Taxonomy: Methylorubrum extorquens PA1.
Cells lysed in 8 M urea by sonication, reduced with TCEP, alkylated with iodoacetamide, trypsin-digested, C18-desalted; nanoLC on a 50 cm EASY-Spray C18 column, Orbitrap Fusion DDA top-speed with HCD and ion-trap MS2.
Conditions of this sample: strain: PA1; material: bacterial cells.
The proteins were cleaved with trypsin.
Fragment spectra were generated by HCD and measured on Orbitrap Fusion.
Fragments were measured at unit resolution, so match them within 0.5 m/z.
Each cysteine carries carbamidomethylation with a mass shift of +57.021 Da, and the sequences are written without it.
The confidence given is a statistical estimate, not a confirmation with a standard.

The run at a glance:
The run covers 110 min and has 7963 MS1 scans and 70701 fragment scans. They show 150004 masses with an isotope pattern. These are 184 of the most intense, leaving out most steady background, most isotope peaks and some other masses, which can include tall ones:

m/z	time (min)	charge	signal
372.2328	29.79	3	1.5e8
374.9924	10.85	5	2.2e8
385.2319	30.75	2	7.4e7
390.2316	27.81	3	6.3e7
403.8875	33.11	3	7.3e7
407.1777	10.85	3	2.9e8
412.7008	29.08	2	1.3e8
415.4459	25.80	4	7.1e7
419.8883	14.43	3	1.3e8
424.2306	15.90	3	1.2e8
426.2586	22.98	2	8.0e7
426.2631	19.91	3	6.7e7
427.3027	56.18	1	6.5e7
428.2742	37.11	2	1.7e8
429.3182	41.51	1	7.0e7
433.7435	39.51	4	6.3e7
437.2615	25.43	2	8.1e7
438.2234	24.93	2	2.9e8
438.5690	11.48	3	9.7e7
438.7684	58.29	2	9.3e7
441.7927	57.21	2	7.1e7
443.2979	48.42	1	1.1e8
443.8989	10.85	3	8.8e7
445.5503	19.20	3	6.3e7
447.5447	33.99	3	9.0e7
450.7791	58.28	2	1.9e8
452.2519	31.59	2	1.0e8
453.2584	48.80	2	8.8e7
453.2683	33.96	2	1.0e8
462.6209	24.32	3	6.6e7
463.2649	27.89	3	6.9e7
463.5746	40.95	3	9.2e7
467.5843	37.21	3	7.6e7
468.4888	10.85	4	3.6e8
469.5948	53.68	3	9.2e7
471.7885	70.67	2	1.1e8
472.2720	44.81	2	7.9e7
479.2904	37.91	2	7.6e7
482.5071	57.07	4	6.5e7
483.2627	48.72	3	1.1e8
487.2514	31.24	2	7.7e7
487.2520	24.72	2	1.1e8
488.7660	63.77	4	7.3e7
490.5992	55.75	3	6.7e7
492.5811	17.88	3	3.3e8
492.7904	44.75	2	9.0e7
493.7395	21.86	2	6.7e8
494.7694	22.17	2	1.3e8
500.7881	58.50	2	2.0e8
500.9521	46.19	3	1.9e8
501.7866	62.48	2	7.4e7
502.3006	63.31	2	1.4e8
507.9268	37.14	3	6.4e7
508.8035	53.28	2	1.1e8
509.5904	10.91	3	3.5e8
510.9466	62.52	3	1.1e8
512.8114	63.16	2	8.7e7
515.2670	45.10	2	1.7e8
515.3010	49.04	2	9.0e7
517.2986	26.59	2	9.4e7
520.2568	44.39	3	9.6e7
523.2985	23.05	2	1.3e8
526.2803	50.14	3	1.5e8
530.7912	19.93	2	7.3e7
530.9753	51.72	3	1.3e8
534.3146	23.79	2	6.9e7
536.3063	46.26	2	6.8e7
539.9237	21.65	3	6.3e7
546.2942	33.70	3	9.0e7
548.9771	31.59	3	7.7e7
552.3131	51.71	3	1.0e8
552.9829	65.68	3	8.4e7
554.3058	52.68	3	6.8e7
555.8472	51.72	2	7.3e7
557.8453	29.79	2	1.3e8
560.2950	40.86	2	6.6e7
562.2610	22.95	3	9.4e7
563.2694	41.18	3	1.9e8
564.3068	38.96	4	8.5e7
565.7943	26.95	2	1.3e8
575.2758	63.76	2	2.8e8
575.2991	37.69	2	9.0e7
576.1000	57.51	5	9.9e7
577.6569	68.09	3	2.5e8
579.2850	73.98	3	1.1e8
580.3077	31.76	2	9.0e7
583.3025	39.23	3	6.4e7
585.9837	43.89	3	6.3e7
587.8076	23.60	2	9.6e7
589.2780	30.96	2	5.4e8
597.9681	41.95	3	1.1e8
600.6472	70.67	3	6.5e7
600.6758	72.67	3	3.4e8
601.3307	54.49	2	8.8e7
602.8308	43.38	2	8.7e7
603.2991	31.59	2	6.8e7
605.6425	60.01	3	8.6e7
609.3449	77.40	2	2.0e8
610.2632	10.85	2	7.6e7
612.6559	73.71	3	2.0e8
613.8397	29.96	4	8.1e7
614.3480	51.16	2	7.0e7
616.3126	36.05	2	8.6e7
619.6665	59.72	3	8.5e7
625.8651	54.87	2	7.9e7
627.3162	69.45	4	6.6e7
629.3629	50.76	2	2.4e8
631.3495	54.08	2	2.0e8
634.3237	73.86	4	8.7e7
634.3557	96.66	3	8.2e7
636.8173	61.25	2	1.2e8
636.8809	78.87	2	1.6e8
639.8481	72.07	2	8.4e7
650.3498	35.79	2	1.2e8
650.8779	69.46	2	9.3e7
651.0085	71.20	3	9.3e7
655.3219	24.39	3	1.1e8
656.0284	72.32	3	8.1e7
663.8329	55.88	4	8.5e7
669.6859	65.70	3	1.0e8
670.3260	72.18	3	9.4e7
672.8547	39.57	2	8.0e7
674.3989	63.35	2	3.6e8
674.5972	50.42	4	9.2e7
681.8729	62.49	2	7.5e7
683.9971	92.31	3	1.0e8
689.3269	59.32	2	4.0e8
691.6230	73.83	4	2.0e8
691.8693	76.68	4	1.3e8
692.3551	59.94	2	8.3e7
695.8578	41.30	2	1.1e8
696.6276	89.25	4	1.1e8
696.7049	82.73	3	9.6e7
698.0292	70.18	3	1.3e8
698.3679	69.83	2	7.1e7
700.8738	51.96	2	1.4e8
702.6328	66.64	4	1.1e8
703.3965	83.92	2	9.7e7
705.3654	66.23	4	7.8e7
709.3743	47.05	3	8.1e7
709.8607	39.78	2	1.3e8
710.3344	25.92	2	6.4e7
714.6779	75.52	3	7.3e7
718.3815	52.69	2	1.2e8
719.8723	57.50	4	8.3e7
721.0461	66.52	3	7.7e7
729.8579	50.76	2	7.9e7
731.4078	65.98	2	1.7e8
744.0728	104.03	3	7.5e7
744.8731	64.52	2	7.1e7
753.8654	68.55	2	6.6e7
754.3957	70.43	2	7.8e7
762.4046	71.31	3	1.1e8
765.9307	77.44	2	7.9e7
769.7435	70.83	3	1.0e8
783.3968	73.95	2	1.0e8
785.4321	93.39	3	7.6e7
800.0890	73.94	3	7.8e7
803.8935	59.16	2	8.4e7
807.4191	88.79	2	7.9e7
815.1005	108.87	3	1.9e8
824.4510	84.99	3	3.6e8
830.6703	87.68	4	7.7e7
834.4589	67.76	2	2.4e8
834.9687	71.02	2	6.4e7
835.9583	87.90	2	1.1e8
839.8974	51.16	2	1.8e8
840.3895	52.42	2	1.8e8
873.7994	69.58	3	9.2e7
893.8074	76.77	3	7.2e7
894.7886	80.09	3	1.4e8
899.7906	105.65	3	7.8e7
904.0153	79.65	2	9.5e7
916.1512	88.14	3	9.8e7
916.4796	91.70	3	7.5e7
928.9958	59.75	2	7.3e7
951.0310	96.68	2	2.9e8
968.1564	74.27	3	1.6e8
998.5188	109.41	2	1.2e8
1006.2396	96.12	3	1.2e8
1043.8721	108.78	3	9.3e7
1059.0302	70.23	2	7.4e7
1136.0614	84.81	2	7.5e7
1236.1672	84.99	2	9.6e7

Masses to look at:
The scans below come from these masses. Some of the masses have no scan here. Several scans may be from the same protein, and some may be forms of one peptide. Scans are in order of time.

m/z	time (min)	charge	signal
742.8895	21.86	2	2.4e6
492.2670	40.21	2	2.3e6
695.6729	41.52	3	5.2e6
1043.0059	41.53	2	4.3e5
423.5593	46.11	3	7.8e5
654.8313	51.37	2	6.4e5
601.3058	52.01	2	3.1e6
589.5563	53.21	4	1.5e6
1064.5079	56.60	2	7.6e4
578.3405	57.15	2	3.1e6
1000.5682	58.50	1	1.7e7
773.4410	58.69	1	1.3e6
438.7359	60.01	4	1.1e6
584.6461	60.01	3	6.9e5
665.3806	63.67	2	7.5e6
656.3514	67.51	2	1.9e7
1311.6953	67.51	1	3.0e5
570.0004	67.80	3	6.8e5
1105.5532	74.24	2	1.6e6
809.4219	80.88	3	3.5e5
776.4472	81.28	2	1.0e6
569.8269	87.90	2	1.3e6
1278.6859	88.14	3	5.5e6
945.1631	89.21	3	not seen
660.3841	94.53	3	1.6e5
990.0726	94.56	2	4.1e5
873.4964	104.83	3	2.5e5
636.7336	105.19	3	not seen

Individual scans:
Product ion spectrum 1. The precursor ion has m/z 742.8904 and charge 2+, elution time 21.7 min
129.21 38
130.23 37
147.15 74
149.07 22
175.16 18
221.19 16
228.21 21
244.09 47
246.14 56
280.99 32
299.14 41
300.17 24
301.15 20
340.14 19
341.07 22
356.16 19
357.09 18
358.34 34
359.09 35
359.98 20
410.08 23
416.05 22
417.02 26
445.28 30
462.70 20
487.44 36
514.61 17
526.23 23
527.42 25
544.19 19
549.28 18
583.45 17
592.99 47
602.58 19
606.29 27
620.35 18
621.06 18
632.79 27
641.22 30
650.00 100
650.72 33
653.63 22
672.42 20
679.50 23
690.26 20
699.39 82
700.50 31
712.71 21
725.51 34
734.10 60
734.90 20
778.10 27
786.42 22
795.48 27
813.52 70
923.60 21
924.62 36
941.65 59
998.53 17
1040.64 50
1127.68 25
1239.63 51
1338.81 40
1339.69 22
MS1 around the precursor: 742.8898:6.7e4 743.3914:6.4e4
What each peak is:
m/z 129.21: y1-H2O
m/z 147.15: y1
m/z 228.21: y2-H2O
m/z 246.14: y2
m/z 340.14: b4-H2O
m/z 341.07: b4-NH3
m/z 358.34: b4
m/z 359.09: y3
m/z 445.28: b5
m/z 487.44: y4
m/z 526.23: b6-H2O
m/z 527.42: b6-NH3
m/z 544.19: b6
m/z 592.99: y11++
m/z 602.58: y5
m/z 620.35: b12++
m/z 650.00: y12++
m/z 672.42: b7
m/z 699.39: y6
m/z 700.50: y6 isotope
m/z 734.10: parent-H2O++
m/z 786.42: b8
m/z 795.48: y7-H2O
m/z 813.52: y7
m/z 923.60: y8-H2O
m/z 941.65: y8
m/z 998.53: b10
m/z 1040.64: y9
m/z 1127.68: y10
m/z 1239.63: b12
m/z 1338.81: b13
m/z 1339.69: b13 isotope
Sequence: ADNGSVQNPDKIVK [confident]
Protein: Peptidyl-prolyl cis-trans isomerase (KEC54_26210, A0A1P8QN12, Methylorubrum extorquens)

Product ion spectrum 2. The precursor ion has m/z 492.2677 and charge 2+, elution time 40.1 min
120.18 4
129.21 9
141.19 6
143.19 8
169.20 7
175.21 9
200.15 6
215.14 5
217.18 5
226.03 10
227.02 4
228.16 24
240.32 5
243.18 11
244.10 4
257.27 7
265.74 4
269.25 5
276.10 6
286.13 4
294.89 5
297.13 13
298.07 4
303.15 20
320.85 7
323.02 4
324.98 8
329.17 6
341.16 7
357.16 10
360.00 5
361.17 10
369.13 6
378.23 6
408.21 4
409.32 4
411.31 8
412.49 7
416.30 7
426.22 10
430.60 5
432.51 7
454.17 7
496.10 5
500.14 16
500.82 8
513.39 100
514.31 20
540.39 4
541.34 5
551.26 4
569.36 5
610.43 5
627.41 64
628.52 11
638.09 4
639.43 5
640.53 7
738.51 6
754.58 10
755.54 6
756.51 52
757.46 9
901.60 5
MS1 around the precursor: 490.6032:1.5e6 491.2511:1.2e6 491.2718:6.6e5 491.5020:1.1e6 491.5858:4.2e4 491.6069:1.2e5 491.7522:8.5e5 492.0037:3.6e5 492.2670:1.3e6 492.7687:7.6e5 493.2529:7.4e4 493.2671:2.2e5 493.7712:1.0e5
What each peak is:
m/z 175.21: y1
m/z 200.15: a3
m/z 228.16: b3
m/z 303.15: y3
m/z 329.17: a4
m/z 357.16: b4
m/z 416.30: y4
m/z 454.17: b5-NH3
m/z 513.39: y5
m/z 514.31: y5 isotope
m/z 551.26: b6-NH3
m/z 610.43: y6-NH3
m/z 627.41: y6
m/z 628.52: y6 isotope
m/z 756.51: y7
m/z 757.46: y7 isotope
Sequence: GGIENPLGAR [confident]
Protein: L,D-transpeptidase (KEC54_14920, A0A2N9AQX6, Methylorubrum extorquens)

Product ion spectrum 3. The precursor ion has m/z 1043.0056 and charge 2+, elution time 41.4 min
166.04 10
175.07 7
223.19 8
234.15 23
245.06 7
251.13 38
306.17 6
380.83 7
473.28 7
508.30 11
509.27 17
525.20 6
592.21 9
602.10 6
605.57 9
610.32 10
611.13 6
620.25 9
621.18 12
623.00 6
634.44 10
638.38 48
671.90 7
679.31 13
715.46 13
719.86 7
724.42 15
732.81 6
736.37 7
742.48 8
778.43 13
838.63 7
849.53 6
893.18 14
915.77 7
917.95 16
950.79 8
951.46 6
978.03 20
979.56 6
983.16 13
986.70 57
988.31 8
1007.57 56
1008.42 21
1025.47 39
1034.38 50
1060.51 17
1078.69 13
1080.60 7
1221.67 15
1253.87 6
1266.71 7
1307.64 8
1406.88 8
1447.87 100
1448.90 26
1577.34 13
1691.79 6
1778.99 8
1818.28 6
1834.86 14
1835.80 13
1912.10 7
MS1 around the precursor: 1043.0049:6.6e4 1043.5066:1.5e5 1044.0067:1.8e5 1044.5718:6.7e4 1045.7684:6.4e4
What each peak is:
m/z 175.07: y1
m/z 223.19: a2
m/z 234.15: b2-NH3
m/z 251.13: b2
m/z 509.27: b5
m/z 592.21: y5
m/z 610.32: a6
m/z 620.25: b6-H2O
m/z 621.18: b6-NH3
m/z 638.38: b6
m/z 679.31: y6
m/z 715.46: y14-H2O++
m/z 724.42: y14++
m/z 778.43: y7
m/z 849.53: y8
m/z 917.95: y18++
m/z 986.70: y19++
m/z 1007.57: y10
m/z 1008.42: y10 isotope
m/z 1034.38: parent-H2O++
m/z 1060.51: b10-H2O
m/z 1078.69: b10
m/z 1221.67: y12
m/z 1307.64: b13
m/z 1406.88: b14
m/z 1447.87: y14
m/z 1448.90: y14 isotope
m/z 1834.86: y18
m/z 1835.80: y18 isotope
Sequence: IHGSNEPETIGTAVSSGCIR [confident]
Protein: L,D-transpeptidase (KEC54_14920, A0A2N9AQX6, Methylorubrum extorquens)

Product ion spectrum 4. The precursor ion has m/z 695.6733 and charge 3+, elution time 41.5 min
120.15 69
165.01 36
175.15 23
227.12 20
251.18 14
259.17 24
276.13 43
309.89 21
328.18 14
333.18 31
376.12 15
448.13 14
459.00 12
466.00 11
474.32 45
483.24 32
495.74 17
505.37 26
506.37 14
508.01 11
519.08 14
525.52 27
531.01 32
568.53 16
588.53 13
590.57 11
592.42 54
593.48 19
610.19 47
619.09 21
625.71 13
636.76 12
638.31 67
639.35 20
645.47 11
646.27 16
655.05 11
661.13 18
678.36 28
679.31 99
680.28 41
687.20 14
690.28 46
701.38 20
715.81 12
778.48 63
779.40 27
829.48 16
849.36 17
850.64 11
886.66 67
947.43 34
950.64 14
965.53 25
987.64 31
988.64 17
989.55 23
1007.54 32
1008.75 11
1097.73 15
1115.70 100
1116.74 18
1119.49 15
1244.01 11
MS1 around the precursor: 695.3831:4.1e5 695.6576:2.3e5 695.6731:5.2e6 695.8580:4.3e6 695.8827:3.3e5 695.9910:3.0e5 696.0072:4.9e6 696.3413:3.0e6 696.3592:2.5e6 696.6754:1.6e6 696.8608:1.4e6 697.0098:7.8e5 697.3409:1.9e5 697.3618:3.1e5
Same neutral mass as scan 3, at another charge and at about the same time. Shared peaks include scan 3's b2, b6, y1, y5, y6, y7, y8 and y10.
What each peak is:
m/z 175.15: y1
m/z 251.18: b2
m/z 483.24: b9++
m/z 505.37: y4
m/z 531.01: b10-H2O++
m/z 568.53: b11++
m/z 592.42: y5
m/z 593.48: y5 isotope
m/z 619.09: b12++
m/z 638.31: b6
m/z 639.35: b6 isotope
m/z 645.47: b13-H2O++
m/z 679.31: y6
m/z 680.28: y6 isotope
m/z 778.48: y7
m/z 779.40: y7 isotope
m/z 849.36: y8
m/z 950.64: y9
m/z 965.53: b9
m/z 989.55: y10-H2O
m/z 1007.54: y10
Sequence: IHGSNEPETIGTAVSSGCIR [confident]
Protein: L,D-transpeptidase (KEC54_14920, A0A2N9AQX6, Methylorubrum extorquens)

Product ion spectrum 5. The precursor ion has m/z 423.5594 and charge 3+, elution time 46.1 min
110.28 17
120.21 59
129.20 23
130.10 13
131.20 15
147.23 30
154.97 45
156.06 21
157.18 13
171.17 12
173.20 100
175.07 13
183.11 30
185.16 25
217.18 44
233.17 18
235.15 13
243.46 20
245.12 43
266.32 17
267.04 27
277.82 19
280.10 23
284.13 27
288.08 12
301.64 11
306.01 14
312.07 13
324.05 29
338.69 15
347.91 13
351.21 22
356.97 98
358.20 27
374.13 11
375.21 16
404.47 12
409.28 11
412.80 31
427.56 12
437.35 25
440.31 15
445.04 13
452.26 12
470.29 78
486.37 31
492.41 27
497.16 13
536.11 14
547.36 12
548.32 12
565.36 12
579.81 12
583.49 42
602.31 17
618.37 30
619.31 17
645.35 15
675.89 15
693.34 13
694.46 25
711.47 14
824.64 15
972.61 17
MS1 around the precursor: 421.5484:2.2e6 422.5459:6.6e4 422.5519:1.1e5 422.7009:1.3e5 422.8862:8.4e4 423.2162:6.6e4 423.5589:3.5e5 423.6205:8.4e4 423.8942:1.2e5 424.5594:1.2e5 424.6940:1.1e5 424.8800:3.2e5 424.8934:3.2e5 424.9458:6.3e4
What each peak is:
m/z 110.28: immonium H
m/z 120.21: immonium F
m/z 129.20: y1-H2O
m/z 147.23: y1
m/z 173.20: a2
m/z 183.11: b2-H2O
m/z 280.10: b3-H2O or b5++
m/z 284.13: y2
m/z 412.80: y7++
m/z 452.26: y4-H2O
m/z 470.29: y4
m/z 486.37: y8++
m/z 583.49: y5
m/z 711.47: y6
m/z 824.64: y7
Sequence: EAPFLQIGEHK [confident]
Protein: Peptidase (KEC54_12535, A0AAX3WL39, Methylorubrum extorquens)

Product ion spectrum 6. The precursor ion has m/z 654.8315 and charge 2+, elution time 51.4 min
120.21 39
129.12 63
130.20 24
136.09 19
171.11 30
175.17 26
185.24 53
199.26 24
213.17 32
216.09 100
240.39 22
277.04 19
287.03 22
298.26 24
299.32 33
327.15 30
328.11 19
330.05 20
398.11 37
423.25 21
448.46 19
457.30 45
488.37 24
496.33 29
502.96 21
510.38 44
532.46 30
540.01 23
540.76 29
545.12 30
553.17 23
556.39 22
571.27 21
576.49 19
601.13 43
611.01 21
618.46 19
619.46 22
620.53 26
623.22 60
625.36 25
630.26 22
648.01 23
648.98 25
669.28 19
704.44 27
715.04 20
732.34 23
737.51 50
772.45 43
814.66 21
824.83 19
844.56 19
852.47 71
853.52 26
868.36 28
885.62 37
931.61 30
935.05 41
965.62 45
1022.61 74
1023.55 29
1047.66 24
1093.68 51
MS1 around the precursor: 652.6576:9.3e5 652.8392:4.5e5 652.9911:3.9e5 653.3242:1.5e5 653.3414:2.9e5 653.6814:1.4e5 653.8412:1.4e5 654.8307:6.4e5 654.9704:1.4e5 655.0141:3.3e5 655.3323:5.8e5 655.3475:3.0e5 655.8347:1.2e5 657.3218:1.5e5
What each peak is:
m/z 120.21: immonium F
m/z 175.17: y1
m/z 216.09: b2
m/z 327.15: b4-NH3
m/z 423.25: y3
m/z 457.30: b5
m/z 510.38: y4
m/z 669.28: b7-NH3
m/z 737.51: y6
m/z 852.47: y7
m/z 853.52: y7 isotope
m/z 965.62: y8
m/z 1022.61: y9
m/z 1023.55: y9 isotope
m/z 1093.68: y10
Sequence: TNAGLDNISTFR [confident]
Protein: Peptidase (KEC54_12535, A0AAX3WL39, Methylorubrum extorquens)

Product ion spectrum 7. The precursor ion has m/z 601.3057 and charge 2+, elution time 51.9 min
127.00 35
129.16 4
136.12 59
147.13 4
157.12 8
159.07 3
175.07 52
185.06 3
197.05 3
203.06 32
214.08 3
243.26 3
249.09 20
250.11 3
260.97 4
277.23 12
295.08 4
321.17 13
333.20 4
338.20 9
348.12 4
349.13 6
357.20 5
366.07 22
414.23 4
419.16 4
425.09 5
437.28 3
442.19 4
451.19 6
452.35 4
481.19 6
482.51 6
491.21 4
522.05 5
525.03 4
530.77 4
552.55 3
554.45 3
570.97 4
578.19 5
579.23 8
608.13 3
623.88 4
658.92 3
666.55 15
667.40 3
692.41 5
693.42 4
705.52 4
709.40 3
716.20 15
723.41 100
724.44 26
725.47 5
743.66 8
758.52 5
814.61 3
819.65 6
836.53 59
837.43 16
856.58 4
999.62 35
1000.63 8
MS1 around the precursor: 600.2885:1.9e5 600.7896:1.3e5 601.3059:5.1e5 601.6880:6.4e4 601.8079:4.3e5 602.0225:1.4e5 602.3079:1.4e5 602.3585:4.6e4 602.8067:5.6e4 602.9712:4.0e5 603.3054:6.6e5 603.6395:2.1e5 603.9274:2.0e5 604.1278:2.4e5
What each peak is:
m/z 136.12: immonium Y
m/z 157.12: y1-H2O
m/z 175.07: y1 or a2
m/z 185.06: b2-H2O
m/z 203.06: b2
m/z 321.17: y2-NH3
m/z 338.20: y2 or a3
m/z 348.12: b3-H2O
m/z 366.07: b3
m/z 666.55: y5
m/z 667.40: y5 isotope
m/z 705.52: y6-H2O
m/z 723.41: y6
m/z 724.44: y6 isotope
m/z 836.53: y7
m/z 837.43: y7 isotope
m/z 999.62: y8
m/z 1000.63: y8 isotope
Sequence: AMYLGNTIYR [confident]
Protein: L,D-transpeptidase (KEC54_14920, A0A2N9AQX6, Methylorubrum extorquens)

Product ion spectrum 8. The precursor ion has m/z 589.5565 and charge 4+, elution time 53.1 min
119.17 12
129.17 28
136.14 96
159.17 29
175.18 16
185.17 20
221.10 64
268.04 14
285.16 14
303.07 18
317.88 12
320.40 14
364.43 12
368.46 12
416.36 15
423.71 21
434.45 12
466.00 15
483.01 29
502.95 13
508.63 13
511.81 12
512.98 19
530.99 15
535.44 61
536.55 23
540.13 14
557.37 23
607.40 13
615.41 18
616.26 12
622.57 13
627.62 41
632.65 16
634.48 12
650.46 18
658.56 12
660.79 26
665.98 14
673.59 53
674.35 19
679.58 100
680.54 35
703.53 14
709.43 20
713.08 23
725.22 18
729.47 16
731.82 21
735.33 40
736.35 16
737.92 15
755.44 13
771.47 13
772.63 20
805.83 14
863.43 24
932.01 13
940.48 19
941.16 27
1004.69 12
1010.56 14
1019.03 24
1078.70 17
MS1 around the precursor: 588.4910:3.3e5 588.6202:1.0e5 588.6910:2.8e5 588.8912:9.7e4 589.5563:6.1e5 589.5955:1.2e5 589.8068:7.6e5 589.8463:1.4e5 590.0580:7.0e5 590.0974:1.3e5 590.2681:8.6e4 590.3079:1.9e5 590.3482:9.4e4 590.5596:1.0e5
What each peak is:
m/z 136.14: immonium Y
m/z 159.17: immonium W
m/z 175.18: y1
m/z 221.10: b2
m/z 285.16: y2-H2O
m/z 303.07: y2
m/z 317.88: y5++
m/z 535.44: y4
m/z 536.55: y4 isotope
m/z 627.62: y17+++
m/z 634.48: y5
m/z 679.58: y19+++
m/z 735.33: y6
m/z 736.35: y6 isotope
m/z 863.43: y7
m/z 940.48: y17++
m/z 1078.70: y10
Sequence: YGVGVGRPGFTWGGTQTVTMKR [confident]
Protein: L,D-transpeptidase (KEC54_14920, A0A2N9AQX6, Methylorubrum extorquens)

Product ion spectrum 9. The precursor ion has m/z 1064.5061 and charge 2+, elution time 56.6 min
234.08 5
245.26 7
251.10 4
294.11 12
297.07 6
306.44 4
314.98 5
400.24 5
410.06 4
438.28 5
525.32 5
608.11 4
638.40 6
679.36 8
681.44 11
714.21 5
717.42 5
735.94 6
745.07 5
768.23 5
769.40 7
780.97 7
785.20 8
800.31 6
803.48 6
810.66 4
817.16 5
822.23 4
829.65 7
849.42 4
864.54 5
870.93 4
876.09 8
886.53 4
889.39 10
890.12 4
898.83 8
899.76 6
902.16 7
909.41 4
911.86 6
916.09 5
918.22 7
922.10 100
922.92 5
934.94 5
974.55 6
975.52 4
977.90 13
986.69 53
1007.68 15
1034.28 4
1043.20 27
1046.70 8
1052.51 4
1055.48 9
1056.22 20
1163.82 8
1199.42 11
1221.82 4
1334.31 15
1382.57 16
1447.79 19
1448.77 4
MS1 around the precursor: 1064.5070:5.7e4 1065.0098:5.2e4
Compared with scan 4, the neutral mass is about 43.00 Da heavier. Recurring here: scan 4's y6, y8 and y10. Moved by the same mass: scan 4's b2 to 294.11, b6 to 681.44.
What each peak is:
m/z 294.11: b2
m/z 438.28: b4
m/z 679.36: y6
m/z 681.44: b6
m/z 849.42: y8
m/z 889.39: b8-H2O
m/z 918.22: y18++
m/z 986.69: y19++
m/z 1007.68: y10
m/z 1055.48: parent-H2O++
m/z 1221.82: y12
m/z 1447.79: y14
m/z 1448.77: y14 isotope
Sequence: [Carbamyl]-IHGSNEPETIGTAVSSGCIR [fairly confident]
Protein: L,D-transpeptidase (KEC54_14920, A0A2N9AQX6, Methylorubrum extorquens)

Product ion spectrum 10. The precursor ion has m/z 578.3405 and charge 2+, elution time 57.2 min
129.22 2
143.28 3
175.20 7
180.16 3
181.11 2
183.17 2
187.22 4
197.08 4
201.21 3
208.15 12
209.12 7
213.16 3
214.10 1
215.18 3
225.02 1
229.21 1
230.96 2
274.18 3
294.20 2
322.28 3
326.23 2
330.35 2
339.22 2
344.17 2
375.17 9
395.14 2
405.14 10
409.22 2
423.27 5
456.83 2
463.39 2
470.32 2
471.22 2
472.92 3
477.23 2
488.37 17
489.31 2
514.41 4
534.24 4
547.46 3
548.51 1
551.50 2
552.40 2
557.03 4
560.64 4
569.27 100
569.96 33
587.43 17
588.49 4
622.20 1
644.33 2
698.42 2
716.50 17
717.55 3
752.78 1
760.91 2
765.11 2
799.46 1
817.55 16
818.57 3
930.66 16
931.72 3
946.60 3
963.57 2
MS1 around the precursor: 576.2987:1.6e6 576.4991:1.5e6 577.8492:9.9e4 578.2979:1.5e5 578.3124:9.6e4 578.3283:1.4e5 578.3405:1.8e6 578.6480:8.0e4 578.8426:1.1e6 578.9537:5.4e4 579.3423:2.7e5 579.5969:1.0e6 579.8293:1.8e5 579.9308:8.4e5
What each peak is:
m/z 175.20: y1
m/z 208.15: b2-H2O
m/z 274.18: y2
m/z 322.28: b3-NH3
m/z 339.22: b3
m/z 375.17: y3
m/z 423.27: b4-NH3
m/z 470.32: y4-H2O
m/z 488.37: y4
m/z 489.31: y4 isotope
m/z 514.41: y9++
m/z 552.40: b5-NH3
m/z 587.43: y5
m/z 588.49: y5 isotope
m/z 716.50: y6
m/z 717.55: y6 isotope
m/z 817.55: y7
m/z 818.57: y7 isotope
m/z 930.66: y8
m/z 931.72: y8 isotope
m/z 963.57: b9-H2O
Sequence: QPLTEVLTVR [confident]
Protein: L,D-transpeptidase (KEC54_14920, A0A2N9AQX6, Methylorubrum extorquens)

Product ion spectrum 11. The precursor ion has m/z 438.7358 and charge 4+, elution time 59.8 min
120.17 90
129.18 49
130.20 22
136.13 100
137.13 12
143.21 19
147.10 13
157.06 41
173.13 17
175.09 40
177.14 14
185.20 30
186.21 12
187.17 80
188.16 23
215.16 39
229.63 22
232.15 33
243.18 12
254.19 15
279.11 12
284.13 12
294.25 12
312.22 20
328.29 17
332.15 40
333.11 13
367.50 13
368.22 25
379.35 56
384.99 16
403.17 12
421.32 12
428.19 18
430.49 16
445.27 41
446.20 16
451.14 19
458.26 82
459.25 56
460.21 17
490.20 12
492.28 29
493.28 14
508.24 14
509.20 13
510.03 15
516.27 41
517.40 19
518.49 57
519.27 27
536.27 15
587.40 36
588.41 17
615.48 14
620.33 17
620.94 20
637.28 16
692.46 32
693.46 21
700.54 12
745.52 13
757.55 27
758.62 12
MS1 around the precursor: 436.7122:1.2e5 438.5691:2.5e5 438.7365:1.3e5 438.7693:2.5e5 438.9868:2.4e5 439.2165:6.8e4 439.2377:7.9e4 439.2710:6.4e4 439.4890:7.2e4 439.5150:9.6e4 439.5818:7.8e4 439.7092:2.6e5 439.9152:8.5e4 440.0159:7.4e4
What each peak is:
m/z 120.17: immonium F
m/z 136.13: immonium Y
m/z 157.06: y1-H2O or y2++
m/z 175.09: y1
m/z 187.17: a2
m/z 215.16: b2
m/z 312.22: y2
m/z 328.29: b3
m/z 379.35: y6++
m/z 459.25: y3
m/z 460.21: y3 isotope
m/z 518.49: y8++
m/z 587.40: y4
m/z 588.41: y4 isotope
m/z 620.33: y10++
m/z 700.54: y5
m/z 757.55: y6
m/z 758.62: y6 isotope
Sequence: TLIGQGFYDGLKFHR [confident]
Protein: Peptidyl-prolyl cis-trans isomerase (KEC54_26210, A0A1P8QN12, Methylorubrum extorquens)

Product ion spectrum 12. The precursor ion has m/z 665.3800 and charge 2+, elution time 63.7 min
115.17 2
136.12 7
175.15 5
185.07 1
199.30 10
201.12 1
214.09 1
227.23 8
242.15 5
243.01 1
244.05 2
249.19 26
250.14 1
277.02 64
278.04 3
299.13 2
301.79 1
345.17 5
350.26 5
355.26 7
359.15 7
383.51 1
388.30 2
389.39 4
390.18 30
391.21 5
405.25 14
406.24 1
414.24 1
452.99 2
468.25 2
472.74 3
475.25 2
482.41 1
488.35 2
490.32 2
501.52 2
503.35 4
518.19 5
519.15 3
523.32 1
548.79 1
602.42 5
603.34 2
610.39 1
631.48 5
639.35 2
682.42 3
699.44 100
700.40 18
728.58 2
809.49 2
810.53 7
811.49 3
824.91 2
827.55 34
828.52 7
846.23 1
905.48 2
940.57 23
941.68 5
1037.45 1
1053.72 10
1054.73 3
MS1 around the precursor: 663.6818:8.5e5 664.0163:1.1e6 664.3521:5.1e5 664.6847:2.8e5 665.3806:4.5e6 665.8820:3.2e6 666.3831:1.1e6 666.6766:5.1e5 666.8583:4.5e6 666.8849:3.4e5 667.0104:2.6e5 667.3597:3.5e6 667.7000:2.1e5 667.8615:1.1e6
What each peak is:
m/z 136.12: immonium Y
m/z 175.15: y1
m/z 249.19: a2
m/z 277.02: b2
m/z 350.26: y7++
m/z 359.15: y3
m/z 390.18: b3
m/z 391.21: b3 isotope
m/z 405.25: y8-H2O++
m/z 475.25: a4
m/z 503.35: b4
m/z 602.42: y6
m/z 631.48: b5
m/z 682.42: y7-NH3
m/z 699.44: y7
m/z 700.40: y7 isotope
m/z 810.53: y8-NH3
m/z 811.49: y8-NH3 isotope
m/z 827.55: y8
m/z 828.52: y8 isotope
m/z 940.57: y9
m/z 941.68: y9 isotope
m/z 1053.72: y10
m/z 1054.73: y10 isotope
Sequence: LYLIQPGGEALR [confident]
Protein: L,D-transpeptidase (KEC54_14920, A0A2N9AQX6, Methylorubrum extorquens)

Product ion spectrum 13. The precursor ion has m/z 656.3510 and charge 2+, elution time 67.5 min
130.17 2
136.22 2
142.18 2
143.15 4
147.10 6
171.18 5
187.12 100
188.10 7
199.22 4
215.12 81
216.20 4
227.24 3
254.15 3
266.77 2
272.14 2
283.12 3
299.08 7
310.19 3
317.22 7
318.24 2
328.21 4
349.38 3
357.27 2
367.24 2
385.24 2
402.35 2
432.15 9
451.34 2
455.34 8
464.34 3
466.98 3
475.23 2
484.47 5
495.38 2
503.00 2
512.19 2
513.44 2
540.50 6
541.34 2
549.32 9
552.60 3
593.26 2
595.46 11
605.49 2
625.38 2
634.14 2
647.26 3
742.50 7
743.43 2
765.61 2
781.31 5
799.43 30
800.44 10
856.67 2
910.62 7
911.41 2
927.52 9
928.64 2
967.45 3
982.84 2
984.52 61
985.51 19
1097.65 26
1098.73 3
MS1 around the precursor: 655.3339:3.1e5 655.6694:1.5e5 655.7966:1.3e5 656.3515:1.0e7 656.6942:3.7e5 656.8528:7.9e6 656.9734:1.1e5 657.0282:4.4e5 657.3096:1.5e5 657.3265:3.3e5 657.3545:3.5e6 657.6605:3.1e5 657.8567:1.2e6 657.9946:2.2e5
Relative to scan 11, this peptide measures about 440.23 Da lighter. Recurring here: scan 11's b2 and b3. Moved by the same mass: that scan's y4 to 147.10 (y1 here), y6 to 317.22 (y3 here).
What each peak is:
m/z 130.17: y1-NH3
m/z 147.10: y1
m/z 187.12: a2
m/z 215.12: b2
m/z 310.19: b3-H2O
m/z 317.22: y3
m/z 328.21: b3
m/z 367.24: b4-H2O
m/z 385.24: b4
m/z 432.15: y4
m/z 464.34: y8++
m/z 495.38: b5-H2O
m/z 513.44: b5
m/z 549.32: y10++
m/z 595.46: y5
m/z 742.50: y6
m/z 743.43: y6 isotope
m/z 799.43: y7
m/z 800.44: y7 isotope
m/z 927.52: y8
m/z 928.64: y8 isotope
m/z 984.52: y9
m/z 985.51: y9 isotope
m/z 1097.65: y10
m/z 1098.73: y10 isotope
Sequence: TLIGQGFYDGLK [confident]
Protein: Peptidyl-prolyl cis-trans isomerase (KEC54_26210, A0A1P8QN12, Methylorubrum extorquens)

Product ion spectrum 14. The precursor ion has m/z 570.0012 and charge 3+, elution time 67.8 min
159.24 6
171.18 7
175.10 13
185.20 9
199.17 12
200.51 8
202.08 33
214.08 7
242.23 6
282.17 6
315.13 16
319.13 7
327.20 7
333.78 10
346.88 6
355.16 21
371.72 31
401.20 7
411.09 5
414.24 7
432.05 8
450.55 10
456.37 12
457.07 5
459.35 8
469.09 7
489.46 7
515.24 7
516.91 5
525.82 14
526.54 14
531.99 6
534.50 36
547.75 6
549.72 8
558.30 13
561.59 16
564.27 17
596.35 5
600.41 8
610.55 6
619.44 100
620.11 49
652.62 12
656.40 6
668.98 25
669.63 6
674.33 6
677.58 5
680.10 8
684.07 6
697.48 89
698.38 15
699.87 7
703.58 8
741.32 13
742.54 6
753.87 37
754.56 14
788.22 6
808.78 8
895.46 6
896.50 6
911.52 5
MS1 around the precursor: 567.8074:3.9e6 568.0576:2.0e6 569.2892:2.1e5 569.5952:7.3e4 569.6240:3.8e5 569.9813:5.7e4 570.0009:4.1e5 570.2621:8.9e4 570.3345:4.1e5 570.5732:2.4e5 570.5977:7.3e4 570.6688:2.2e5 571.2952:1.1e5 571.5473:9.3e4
What each peak is:
m/z 175.10: y1
m/z 202.08: b2
m/z 315.13: b3
m/z 355.16: b4-NH3
m/z 371.72: y6++
m/z 534.50: y9++
m/z 558.30: y4
m/z 564.27: parent-H2O+++
m/z 619.44: y11++
m/z 668.98: y12++
m/z 697.48: y13++
m/z 753.87: y14++
Sequence: SNLGVGLPIDIAVQRR [confident]
Protein: Peptidase (KEC54_12535, A0AAX3WL39, Methylorubrum extorquens)

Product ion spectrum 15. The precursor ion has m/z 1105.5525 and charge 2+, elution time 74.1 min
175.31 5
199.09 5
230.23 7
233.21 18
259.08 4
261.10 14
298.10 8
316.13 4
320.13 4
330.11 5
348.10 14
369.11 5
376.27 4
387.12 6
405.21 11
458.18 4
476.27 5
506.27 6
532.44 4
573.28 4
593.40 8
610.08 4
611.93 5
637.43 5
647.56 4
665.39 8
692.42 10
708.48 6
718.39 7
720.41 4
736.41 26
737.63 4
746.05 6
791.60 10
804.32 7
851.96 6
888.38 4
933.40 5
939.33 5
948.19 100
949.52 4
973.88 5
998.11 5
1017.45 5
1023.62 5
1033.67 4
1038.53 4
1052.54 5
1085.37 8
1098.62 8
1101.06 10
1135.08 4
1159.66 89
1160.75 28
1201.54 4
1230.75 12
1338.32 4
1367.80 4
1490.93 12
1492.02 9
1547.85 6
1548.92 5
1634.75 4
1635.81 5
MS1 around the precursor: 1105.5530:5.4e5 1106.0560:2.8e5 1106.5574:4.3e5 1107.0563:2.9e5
What each peak is:
m/z 175.31: y1
m/z 199.09: b2-H2O
m/z 298.10: b3-H2O
m/z 316.13: b3
m/z 387.12: y3-H2O
m/z 405.21: y3
m/z 506.27: y4
m/z 593.40: y5
m/z 692.42: y6
m/z 720.41: b7
m/z 746.05: y14++
m/z 791.60: y7
m/z 948.19: y18++
m/z 1023.62: a10
m/z 1033.67: b10-H2O
m/z 1159.66: y11
m/z 1160.75: y11 isotope
m/z 1230.75: y12
m/z 1490.93: y14
m/z 1492.02: y14 isotope
m/z 1547.85: y15
m/z 1548.92: y15 isotope
m/z 1634.75: y16
m/z 1635.81: y16 isotope
Sequence: DTVPYSGPYAPGTIVVSTTER [confident]
Protein: L,D-transpeptidase (KEC54_14920, A0A2N9AQX6, Methylorubrum extorquens)

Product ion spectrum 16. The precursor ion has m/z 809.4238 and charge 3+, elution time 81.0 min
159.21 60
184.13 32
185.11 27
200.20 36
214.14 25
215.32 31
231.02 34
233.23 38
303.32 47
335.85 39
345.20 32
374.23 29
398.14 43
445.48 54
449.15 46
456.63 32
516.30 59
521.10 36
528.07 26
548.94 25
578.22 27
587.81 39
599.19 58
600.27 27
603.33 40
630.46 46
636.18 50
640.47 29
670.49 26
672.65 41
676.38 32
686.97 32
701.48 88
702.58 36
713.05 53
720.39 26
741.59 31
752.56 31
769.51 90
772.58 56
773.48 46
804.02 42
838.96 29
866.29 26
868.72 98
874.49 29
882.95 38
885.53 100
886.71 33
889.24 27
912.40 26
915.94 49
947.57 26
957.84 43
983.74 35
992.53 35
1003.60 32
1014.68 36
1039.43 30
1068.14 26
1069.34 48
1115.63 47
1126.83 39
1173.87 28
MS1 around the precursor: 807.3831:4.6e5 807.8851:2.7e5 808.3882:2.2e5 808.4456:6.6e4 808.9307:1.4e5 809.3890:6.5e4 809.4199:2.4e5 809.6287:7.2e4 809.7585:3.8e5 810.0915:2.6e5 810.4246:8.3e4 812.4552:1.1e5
What each peak is:
m/z 159.21: immonium W
m/z 303.32: y3
m/z 335.85: b6++
m/z 374.23: y4
m/z 445.48: y5
m/z 516.30: y6
m/z 548.94: y13-H2O++
m/z 670.49: b6
m/z 701.48: y8
m/z 702.58: y8 isotope
m/z 769.51: b7
m/z 772.58: y9
m/z 868.72: b8
m/z 885.53: y10
m/z 886.71: y10 isotope
m/z 1126.83: b25++ or b12
Sequence: RDEVVAVVGGGSWGTALANAAAAAGR [confident]
Protein: Glycerol-3-phosphate dehydrogenase [NAD(P)+] (gpsA, A0AAX3WHC7, Methylorubrum extorquens)

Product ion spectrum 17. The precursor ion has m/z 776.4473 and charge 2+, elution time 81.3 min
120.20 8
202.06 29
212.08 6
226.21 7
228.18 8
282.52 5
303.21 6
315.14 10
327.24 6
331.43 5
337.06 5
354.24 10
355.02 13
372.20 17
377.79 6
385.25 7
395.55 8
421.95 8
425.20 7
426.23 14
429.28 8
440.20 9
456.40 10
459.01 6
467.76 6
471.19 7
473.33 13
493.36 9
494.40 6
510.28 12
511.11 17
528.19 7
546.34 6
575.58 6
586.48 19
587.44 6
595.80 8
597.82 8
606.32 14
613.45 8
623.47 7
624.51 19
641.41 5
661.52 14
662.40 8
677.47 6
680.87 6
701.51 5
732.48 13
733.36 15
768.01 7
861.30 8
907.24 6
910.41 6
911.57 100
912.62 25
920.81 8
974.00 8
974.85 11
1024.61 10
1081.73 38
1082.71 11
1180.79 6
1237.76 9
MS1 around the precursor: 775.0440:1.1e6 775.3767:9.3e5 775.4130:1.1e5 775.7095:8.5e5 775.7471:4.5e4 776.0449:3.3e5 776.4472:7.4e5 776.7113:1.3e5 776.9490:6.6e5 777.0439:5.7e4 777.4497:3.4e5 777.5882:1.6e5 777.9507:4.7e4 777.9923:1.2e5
Compared with scan 14, this peptide measures about 156.10 Da lighter. The peaks in common include that scan's b2 and b3. Shifted by that mass, divided by the ion's charge: that scan's y9++ to 456.40 (y8++ here).
What each peak is:
m/z 202.06: b2
m/z 303.21: y2
m/z 315.14: b3
m/z 354.24: b4-H2O
m/z 372.20: b4
m/z 385.25: y3-NH3
m/z 456.40: y8++
m/z 471.19: b5
m/z 473.33: y4
m/z 510.28: b6-H2O
m/z 528.19: b6
m/z 586.48: y5
m/z 587.44: y5 isotope
m/z 613.45: a7
m/z 623.47: b7-H2O
m/z 641.41: b7
m/z 701.51: y6
m/z 911.57: y8
m/z 912.62: y8 isotope
m/z 1024.61: y9
m/z 1081.73: y10
m/z 1082.71: y10 isotope
m/z 1180.79: y11
m/z 1237.76: y12
Sequence: SNLGVGLPIDIAVQR [confident]
Protein: Peptidase (KEC54_12535, A0AAX3WL39, Methylorubrum extorquens)

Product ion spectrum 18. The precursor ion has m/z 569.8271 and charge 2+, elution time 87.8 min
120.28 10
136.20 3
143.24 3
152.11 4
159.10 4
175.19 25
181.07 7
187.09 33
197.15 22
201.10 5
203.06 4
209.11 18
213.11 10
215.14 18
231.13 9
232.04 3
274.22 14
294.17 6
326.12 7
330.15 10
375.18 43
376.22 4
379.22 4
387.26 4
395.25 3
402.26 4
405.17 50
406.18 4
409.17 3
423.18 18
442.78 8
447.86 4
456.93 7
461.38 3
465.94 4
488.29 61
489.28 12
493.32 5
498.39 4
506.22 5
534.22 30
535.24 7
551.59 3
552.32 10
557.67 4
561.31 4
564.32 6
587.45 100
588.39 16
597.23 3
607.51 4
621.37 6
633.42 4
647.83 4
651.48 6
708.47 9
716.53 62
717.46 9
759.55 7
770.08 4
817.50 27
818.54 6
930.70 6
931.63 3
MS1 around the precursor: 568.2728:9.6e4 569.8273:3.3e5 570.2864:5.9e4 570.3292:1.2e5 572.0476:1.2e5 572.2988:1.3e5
Relative to scan 10, the neutral mass is about 17.03 Da lighter. Recurring here: scan 10's y1, y2, y3, y4, y5, y6, y7 and y8.
What each peak is:
m/z 175.19: y1
m/z 181.07: a2
m/z 209.11: b2
m/z 274.22: y2
m/z 294.17: a3
m/z 375.18: y3
m/z 376.22: y3 isotope
m/z 395.25: a4
m/z 405.17: b4-H2O
m/z 423.18: b4
m/z 465.94: y8++
m/z 488.29: y4
m/z 489.28: y4 isotope
m/z 534.22: b5-H2O
m/z 552.32: b5
m/z 587.45: y5
m/z 588.39: y5 isotope
m/z 633.42: b6-H2O
m/z 651.48: b6
m/z 716.53: y6
m/z 717.46: y6 isotope
m/z 817.50: y7
m/z 818.54: y7 isotope
m/z 930.70: y8
m/z 931.63: y8 isotope
Sequence: [Gln->pyro-Glu]-QPLTEVLTVR [confident]
Protein: L,D-transpeptidase (KEC54_14920, A0A2N9AQX6, Methylorubrum extorquens)

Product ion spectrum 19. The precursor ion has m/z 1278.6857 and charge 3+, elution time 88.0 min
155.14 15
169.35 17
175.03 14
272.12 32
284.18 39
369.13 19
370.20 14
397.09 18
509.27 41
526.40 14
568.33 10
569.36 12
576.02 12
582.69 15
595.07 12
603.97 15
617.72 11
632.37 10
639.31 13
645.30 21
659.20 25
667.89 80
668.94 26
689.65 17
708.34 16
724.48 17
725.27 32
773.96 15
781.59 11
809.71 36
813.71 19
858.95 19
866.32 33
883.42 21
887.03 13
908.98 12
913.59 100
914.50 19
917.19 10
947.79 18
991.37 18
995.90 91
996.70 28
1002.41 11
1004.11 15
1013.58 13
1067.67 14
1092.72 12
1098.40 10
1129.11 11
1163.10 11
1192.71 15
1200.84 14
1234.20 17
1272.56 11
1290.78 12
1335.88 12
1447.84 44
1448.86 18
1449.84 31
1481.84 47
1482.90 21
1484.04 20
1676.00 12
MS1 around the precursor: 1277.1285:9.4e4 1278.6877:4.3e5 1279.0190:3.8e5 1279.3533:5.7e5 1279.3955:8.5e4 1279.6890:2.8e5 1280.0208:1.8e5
What each peak is:
m/z 175.03: y1
m/z 272.12: y2
m/z 632.37: b12++
m/z 667.89: b13++
m/z 724.48: b14++
m/z 781.59: a7
m/z 809.71: b7
m/z 866.32: b17++
m/z 913.59: y8
m/z 914.50: y8 isotope
m/z 995.90: y20++
m/z 1192.71: b11
m/z 1200.84: y11
m/z 1272.56: parent-H2O+++
m/z 1447.84: b14
m/z 1448.86: b14 isotope
m/z 1481.84: y14
m/z 1482.90: y14 isotope
Sequence: VRPQNTLPTANAALPADIPGAPADPLASTVPQMTAIPR isolated at M+1 [fairly confident]
Protein: L,D-transpeptidase (KEC54_14920, A0A2N9AQX6, Methylorubrum extorquens)

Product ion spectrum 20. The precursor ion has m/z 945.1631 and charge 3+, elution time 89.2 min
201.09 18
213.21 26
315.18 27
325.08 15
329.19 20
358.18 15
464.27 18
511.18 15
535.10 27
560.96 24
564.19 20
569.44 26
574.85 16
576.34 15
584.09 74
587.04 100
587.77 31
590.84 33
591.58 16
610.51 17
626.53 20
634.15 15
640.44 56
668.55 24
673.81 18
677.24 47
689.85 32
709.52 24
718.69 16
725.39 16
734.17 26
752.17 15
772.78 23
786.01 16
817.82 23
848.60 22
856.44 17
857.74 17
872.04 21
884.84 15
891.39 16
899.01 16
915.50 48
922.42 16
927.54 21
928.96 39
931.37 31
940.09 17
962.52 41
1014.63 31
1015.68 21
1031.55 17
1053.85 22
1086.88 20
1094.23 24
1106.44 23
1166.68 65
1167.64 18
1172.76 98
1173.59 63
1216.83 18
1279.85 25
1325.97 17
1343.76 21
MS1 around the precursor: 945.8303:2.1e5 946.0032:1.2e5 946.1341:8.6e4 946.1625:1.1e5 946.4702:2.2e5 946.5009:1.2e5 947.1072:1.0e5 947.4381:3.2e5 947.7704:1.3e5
What each peak is:
m/z 213.21: b2
m/z 329.19: y3
m/z 584.09: b12++
m/z 587.04: y11++
m/z 626.53: b6-H2O
m/z 640.44: b13++
m/z 689.85: b14++
m/z 848.60: y8
m/z 962.52: y9
m/z 1166.68: b12
m/z 1167.64: b12 isotope
m/z 1172.76: y11
m/z 1173.59: y11 isotope
m/z 1279.85: b13
Sequence: IVSLCATHAVGGLVIGLPLNMDGSEGPR [fairly confident]
Protein: Putative pre-16S rRNA nuclease (BK022_19520, A0A1S1P642, Methylorubrum extorquens)

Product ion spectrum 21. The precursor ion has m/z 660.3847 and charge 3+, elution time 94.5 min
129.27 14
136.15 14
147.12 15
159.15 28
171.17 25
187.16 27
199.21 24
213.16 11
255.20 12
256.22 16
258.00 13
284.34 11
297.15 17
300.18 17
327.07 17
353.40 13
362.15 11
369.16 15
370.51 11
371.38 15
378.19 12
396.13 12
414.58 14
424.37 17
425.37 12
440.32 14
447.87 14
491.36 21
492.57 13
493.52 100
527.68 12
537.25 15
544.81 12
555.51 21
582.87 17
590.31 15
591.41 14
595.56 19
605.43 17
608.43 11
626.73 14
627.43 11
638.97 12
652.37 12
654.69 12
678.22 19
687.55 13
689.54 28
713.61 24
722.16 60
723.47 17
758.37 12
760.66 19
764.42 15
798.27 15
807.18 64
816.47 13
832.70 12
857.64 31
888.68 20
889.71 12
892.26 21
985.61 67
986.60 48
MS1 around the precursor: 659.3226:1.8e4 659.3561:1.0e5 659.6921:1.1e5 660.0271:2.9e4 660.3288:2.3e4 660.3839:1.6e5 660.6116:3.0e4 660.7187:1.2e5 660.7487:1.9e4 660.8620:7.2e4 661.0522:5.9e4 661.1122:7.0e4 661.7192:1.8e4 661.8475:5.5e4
What each peak is:
m/z 147.12: y1
m/z 159.15: a2
m/z 187.16: b2
m/z 300.18: b3
m/z 371.38: b4
m/z 378.19: y3
m/z 424.37: b5-H2O
m/z 491.36: y4
m/z 493.52: y10++
m/z 555.51: b6
m/z 590.31: y5
m/z 608.43: b7-H2O
m/z 654.69: parent-H2O+++
m/z 689.54: y6
m/z 723.47: b8
m/z 760.66: y7 or y16-H2O++
m/z 888.68: y9
m/z 889.71: y9 isotope
m/z 985.61: y10
m/z 986.60: y10 isotope
Sequence: SVLAALAPSLAPGAAVVLCAK [confident]
Protein: Glycerol-3-phosphate dehydrogenase [NAD(P)+] (gpsA, A0AAX3WHC7, Methylorubrum extorquens)

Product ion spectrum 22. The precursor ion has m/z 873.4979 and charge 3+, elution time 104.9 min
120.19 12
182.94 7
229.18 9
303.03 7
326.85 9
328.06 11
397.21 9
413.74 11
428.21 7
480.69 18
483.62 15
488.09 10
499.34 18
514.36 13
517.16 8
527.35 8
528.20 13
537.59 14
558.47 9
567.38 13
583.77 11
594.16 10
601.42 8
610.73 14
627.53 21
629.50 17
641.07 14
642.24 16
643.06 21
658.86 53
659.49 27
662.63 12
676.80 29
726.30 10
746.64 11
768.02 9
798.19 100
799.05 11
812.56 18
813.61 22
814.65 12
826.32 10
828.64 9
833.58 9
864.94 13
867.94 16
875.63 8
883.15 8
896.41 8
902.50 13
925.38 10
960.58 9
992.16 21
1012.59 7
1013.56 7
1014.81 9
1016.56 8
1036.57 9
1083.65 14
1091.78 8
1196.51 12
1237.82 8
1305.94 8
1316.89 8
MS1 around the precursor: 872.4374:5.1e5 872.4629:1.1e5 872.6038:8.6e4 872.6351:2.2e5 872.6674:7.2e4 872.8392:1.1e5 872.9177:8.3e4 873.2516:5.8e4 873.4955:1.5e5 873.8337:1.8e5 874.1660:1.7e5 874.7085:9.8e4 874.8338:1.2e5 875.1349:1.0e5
What each peak is:
m/z 229.18: y2-NH3
m/z 558.47: y6
m/z 629.50: y7
m/z 641.07: b13++
m/z 676.80: b14++
m/z 813.61: y9
m/z 814.65: y9 isotope
m/z 1012.59: y11
m/z 1083.65: y12
Sequence: RLGLVNDVVEAGGALAAAQALAAGIAAR [fairly confident]
Protein: Enoyl-CoA hydratase domain-containing protein 3, mitochondrial (BK022_16340, A0A1S1NYN3, Methylorubrum extorquens)

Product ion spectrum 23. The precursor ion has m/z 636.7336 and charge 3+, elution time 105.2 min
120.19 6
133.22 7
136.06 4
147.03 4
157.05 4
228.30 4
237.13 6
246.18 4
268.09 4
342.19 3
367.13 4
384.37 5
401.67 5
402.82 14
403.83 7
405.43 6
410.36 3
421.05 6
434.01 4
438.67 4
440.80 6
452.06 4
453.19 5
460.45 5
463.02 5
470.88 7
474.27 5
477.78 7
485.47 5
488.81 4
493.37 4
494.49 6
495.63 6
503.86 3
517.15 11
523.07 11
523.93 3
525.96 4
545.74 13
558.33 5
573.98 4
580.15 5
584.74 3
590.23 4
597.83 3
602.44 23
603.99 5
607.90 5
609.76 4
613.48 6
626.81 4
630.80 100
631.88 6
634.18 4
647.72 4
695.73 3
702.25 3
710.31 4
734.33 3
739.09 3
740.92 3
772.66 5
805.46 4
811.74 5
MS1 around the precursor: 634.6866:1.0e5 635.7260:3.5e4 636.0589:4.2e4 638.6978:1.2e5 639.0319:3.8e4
What each peak is: none made
Sequence: none found

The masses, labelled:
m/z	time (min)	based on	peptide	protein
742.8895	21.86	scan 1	ADNGSVQNPDKIVK	Peptidyl-prolyl cis-trans isomerase (A0A1P8QN12)
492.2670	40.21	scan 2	GGIENPLGAR	L,D-transpeptidase (A0A2N9AQX6)
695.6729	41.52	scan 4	IHGSNEPETIGTAVSSGCIR	L,D-transpeptidase (A0A2N9AQX6)
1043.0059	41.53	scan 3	IHGSNEPETIGTAVSSGCIR	L,D-transpeptidase (A0A2N9AQX6)
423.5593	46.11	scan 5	EAPFLQIGEHK	Peptidase (A0AAX3WL39)
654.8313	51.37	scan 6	TNAGLDNISTFR	Peptidase (A0AAX3WL39)
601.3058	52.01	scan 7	AMYLGNTIYR	L,D-transpeptidase (A0A2N9AQX6)
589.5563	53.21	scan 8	YGVGVGRPGFTWGGTQTVTMKR	L,D-transpeptidase (A0A2N9AQX6)
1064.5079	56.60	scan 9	[Carbamyl]-IHGSNEPETIGTAVSSGCIR	L,D-transpeptidase (A0A2N9AQX6)
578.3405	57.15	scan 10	QPLTEVLTVR	L,D-transpeptidase (A0A2N9AQX6)
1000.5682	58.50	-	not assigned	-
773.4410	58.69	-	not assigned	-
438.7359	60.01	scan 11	TLIGQGFYDGLKFHR	Peptidyl-prolyl cis-trans isomerase (A0A1P8QN12)
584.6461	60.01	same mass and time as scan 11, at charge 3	TLIGQGFYDGLKFHR	Peptidyl-prolyl cis-trans isomerase (A0A1P8QN12)
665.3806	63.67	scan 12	LYLIQPGGEALR	L,D-transpeptidase (A0A2N9AQX6)
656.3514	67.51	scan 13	TLIGQGFYDGLK	Peptidyl-prolyl cis-trans isomerase (A0A1P8QN12)
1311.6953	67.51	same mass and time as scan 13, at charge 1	TLIGQGFYDGLK	Peptidyl-prolyl cis-trans isomerase (A0A1P8QN12)
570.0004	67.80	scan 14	SNLGVGLPIDIAVQRR	Peptidase (A0AAX3WL39)
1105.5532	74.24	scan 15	DTVPYSGPYAPGTIVVSTTER	L,D-transpeptidase (A0A2N9AQX6)
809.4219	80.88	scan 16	RDEVVAVVGGGSWGTALANAAAAAGR	gpsA
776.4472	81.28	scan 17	SNLGVGLPIDIAVQR	Peptidase (A0AAX3WL39)
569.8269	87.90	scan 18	[Gln->pyro-Glu]-QPLTEVLTVR	L,D-transpeptidase (A0A2N9AQX6)
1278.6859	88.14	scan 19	VRPQNTLPTANAALPADIPGAPADPLASTVPQMTAIPR isolated at M+1	L,D-transpeptidase (A0A2N9AQX6)
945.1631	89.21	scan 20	IVSLCATHAVGGLVIGLPLNMDGSEGPR	Putative pre-16S rRNA nuclease (A0A1S1P642)
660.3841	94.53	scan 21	SVLAALAPSLAPGAAVVLCAK	gpsA
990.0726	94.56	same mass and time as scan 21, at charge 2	SVLAALAPSLAPGAAVVLCAK	gpsA
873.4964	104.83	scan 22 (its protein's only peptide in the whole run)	RLGLVNDVVEAGGALAAAQALAAGIAAR	Enoyl-CoA hydratase domain-containing protein 3, mitochondrial (A0A1S1NYN3) (rests on one peptide)
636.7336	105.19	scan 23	not assigned	-

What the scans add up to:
- Scans 1, 11 and 13: 3 peptides of Peptidyl-prolyl cis-trans isomerase (KEC54_26210, A0A1P8QN12, Methylorubrum extorquens). These scans cover residues 55-69 and 159-172 of its 180 residues.
- Scans 2, 3, 4, 7, 8, 9, 10, 12, 15, 18 and 19: 8 peptides of L,D-transpeptidase (KEC54_14920, A0A2N9AQX6, Methylorubrum extorquens). These scans cover residues 33-101, 103-136 and 160-199 of its 222 residues.
- Scans 5, 6, 14 and 17: 4 peptides of Peptidase (KEC54_12535, A0AAX3WL39, Methylorubrum extorquens). These scans cover residues 21-32, 145-155 and 188-203 of its 248 residues.
- Scans 16 and 21: 2 peptides of Glycerol-3-phosphate dehydrogenase [NAD(P)+] (gpsA, A0AAX3WHC7, Methylorubrum extorquens). These scans cover residues 12-37 and 97-117 of its 341 residues.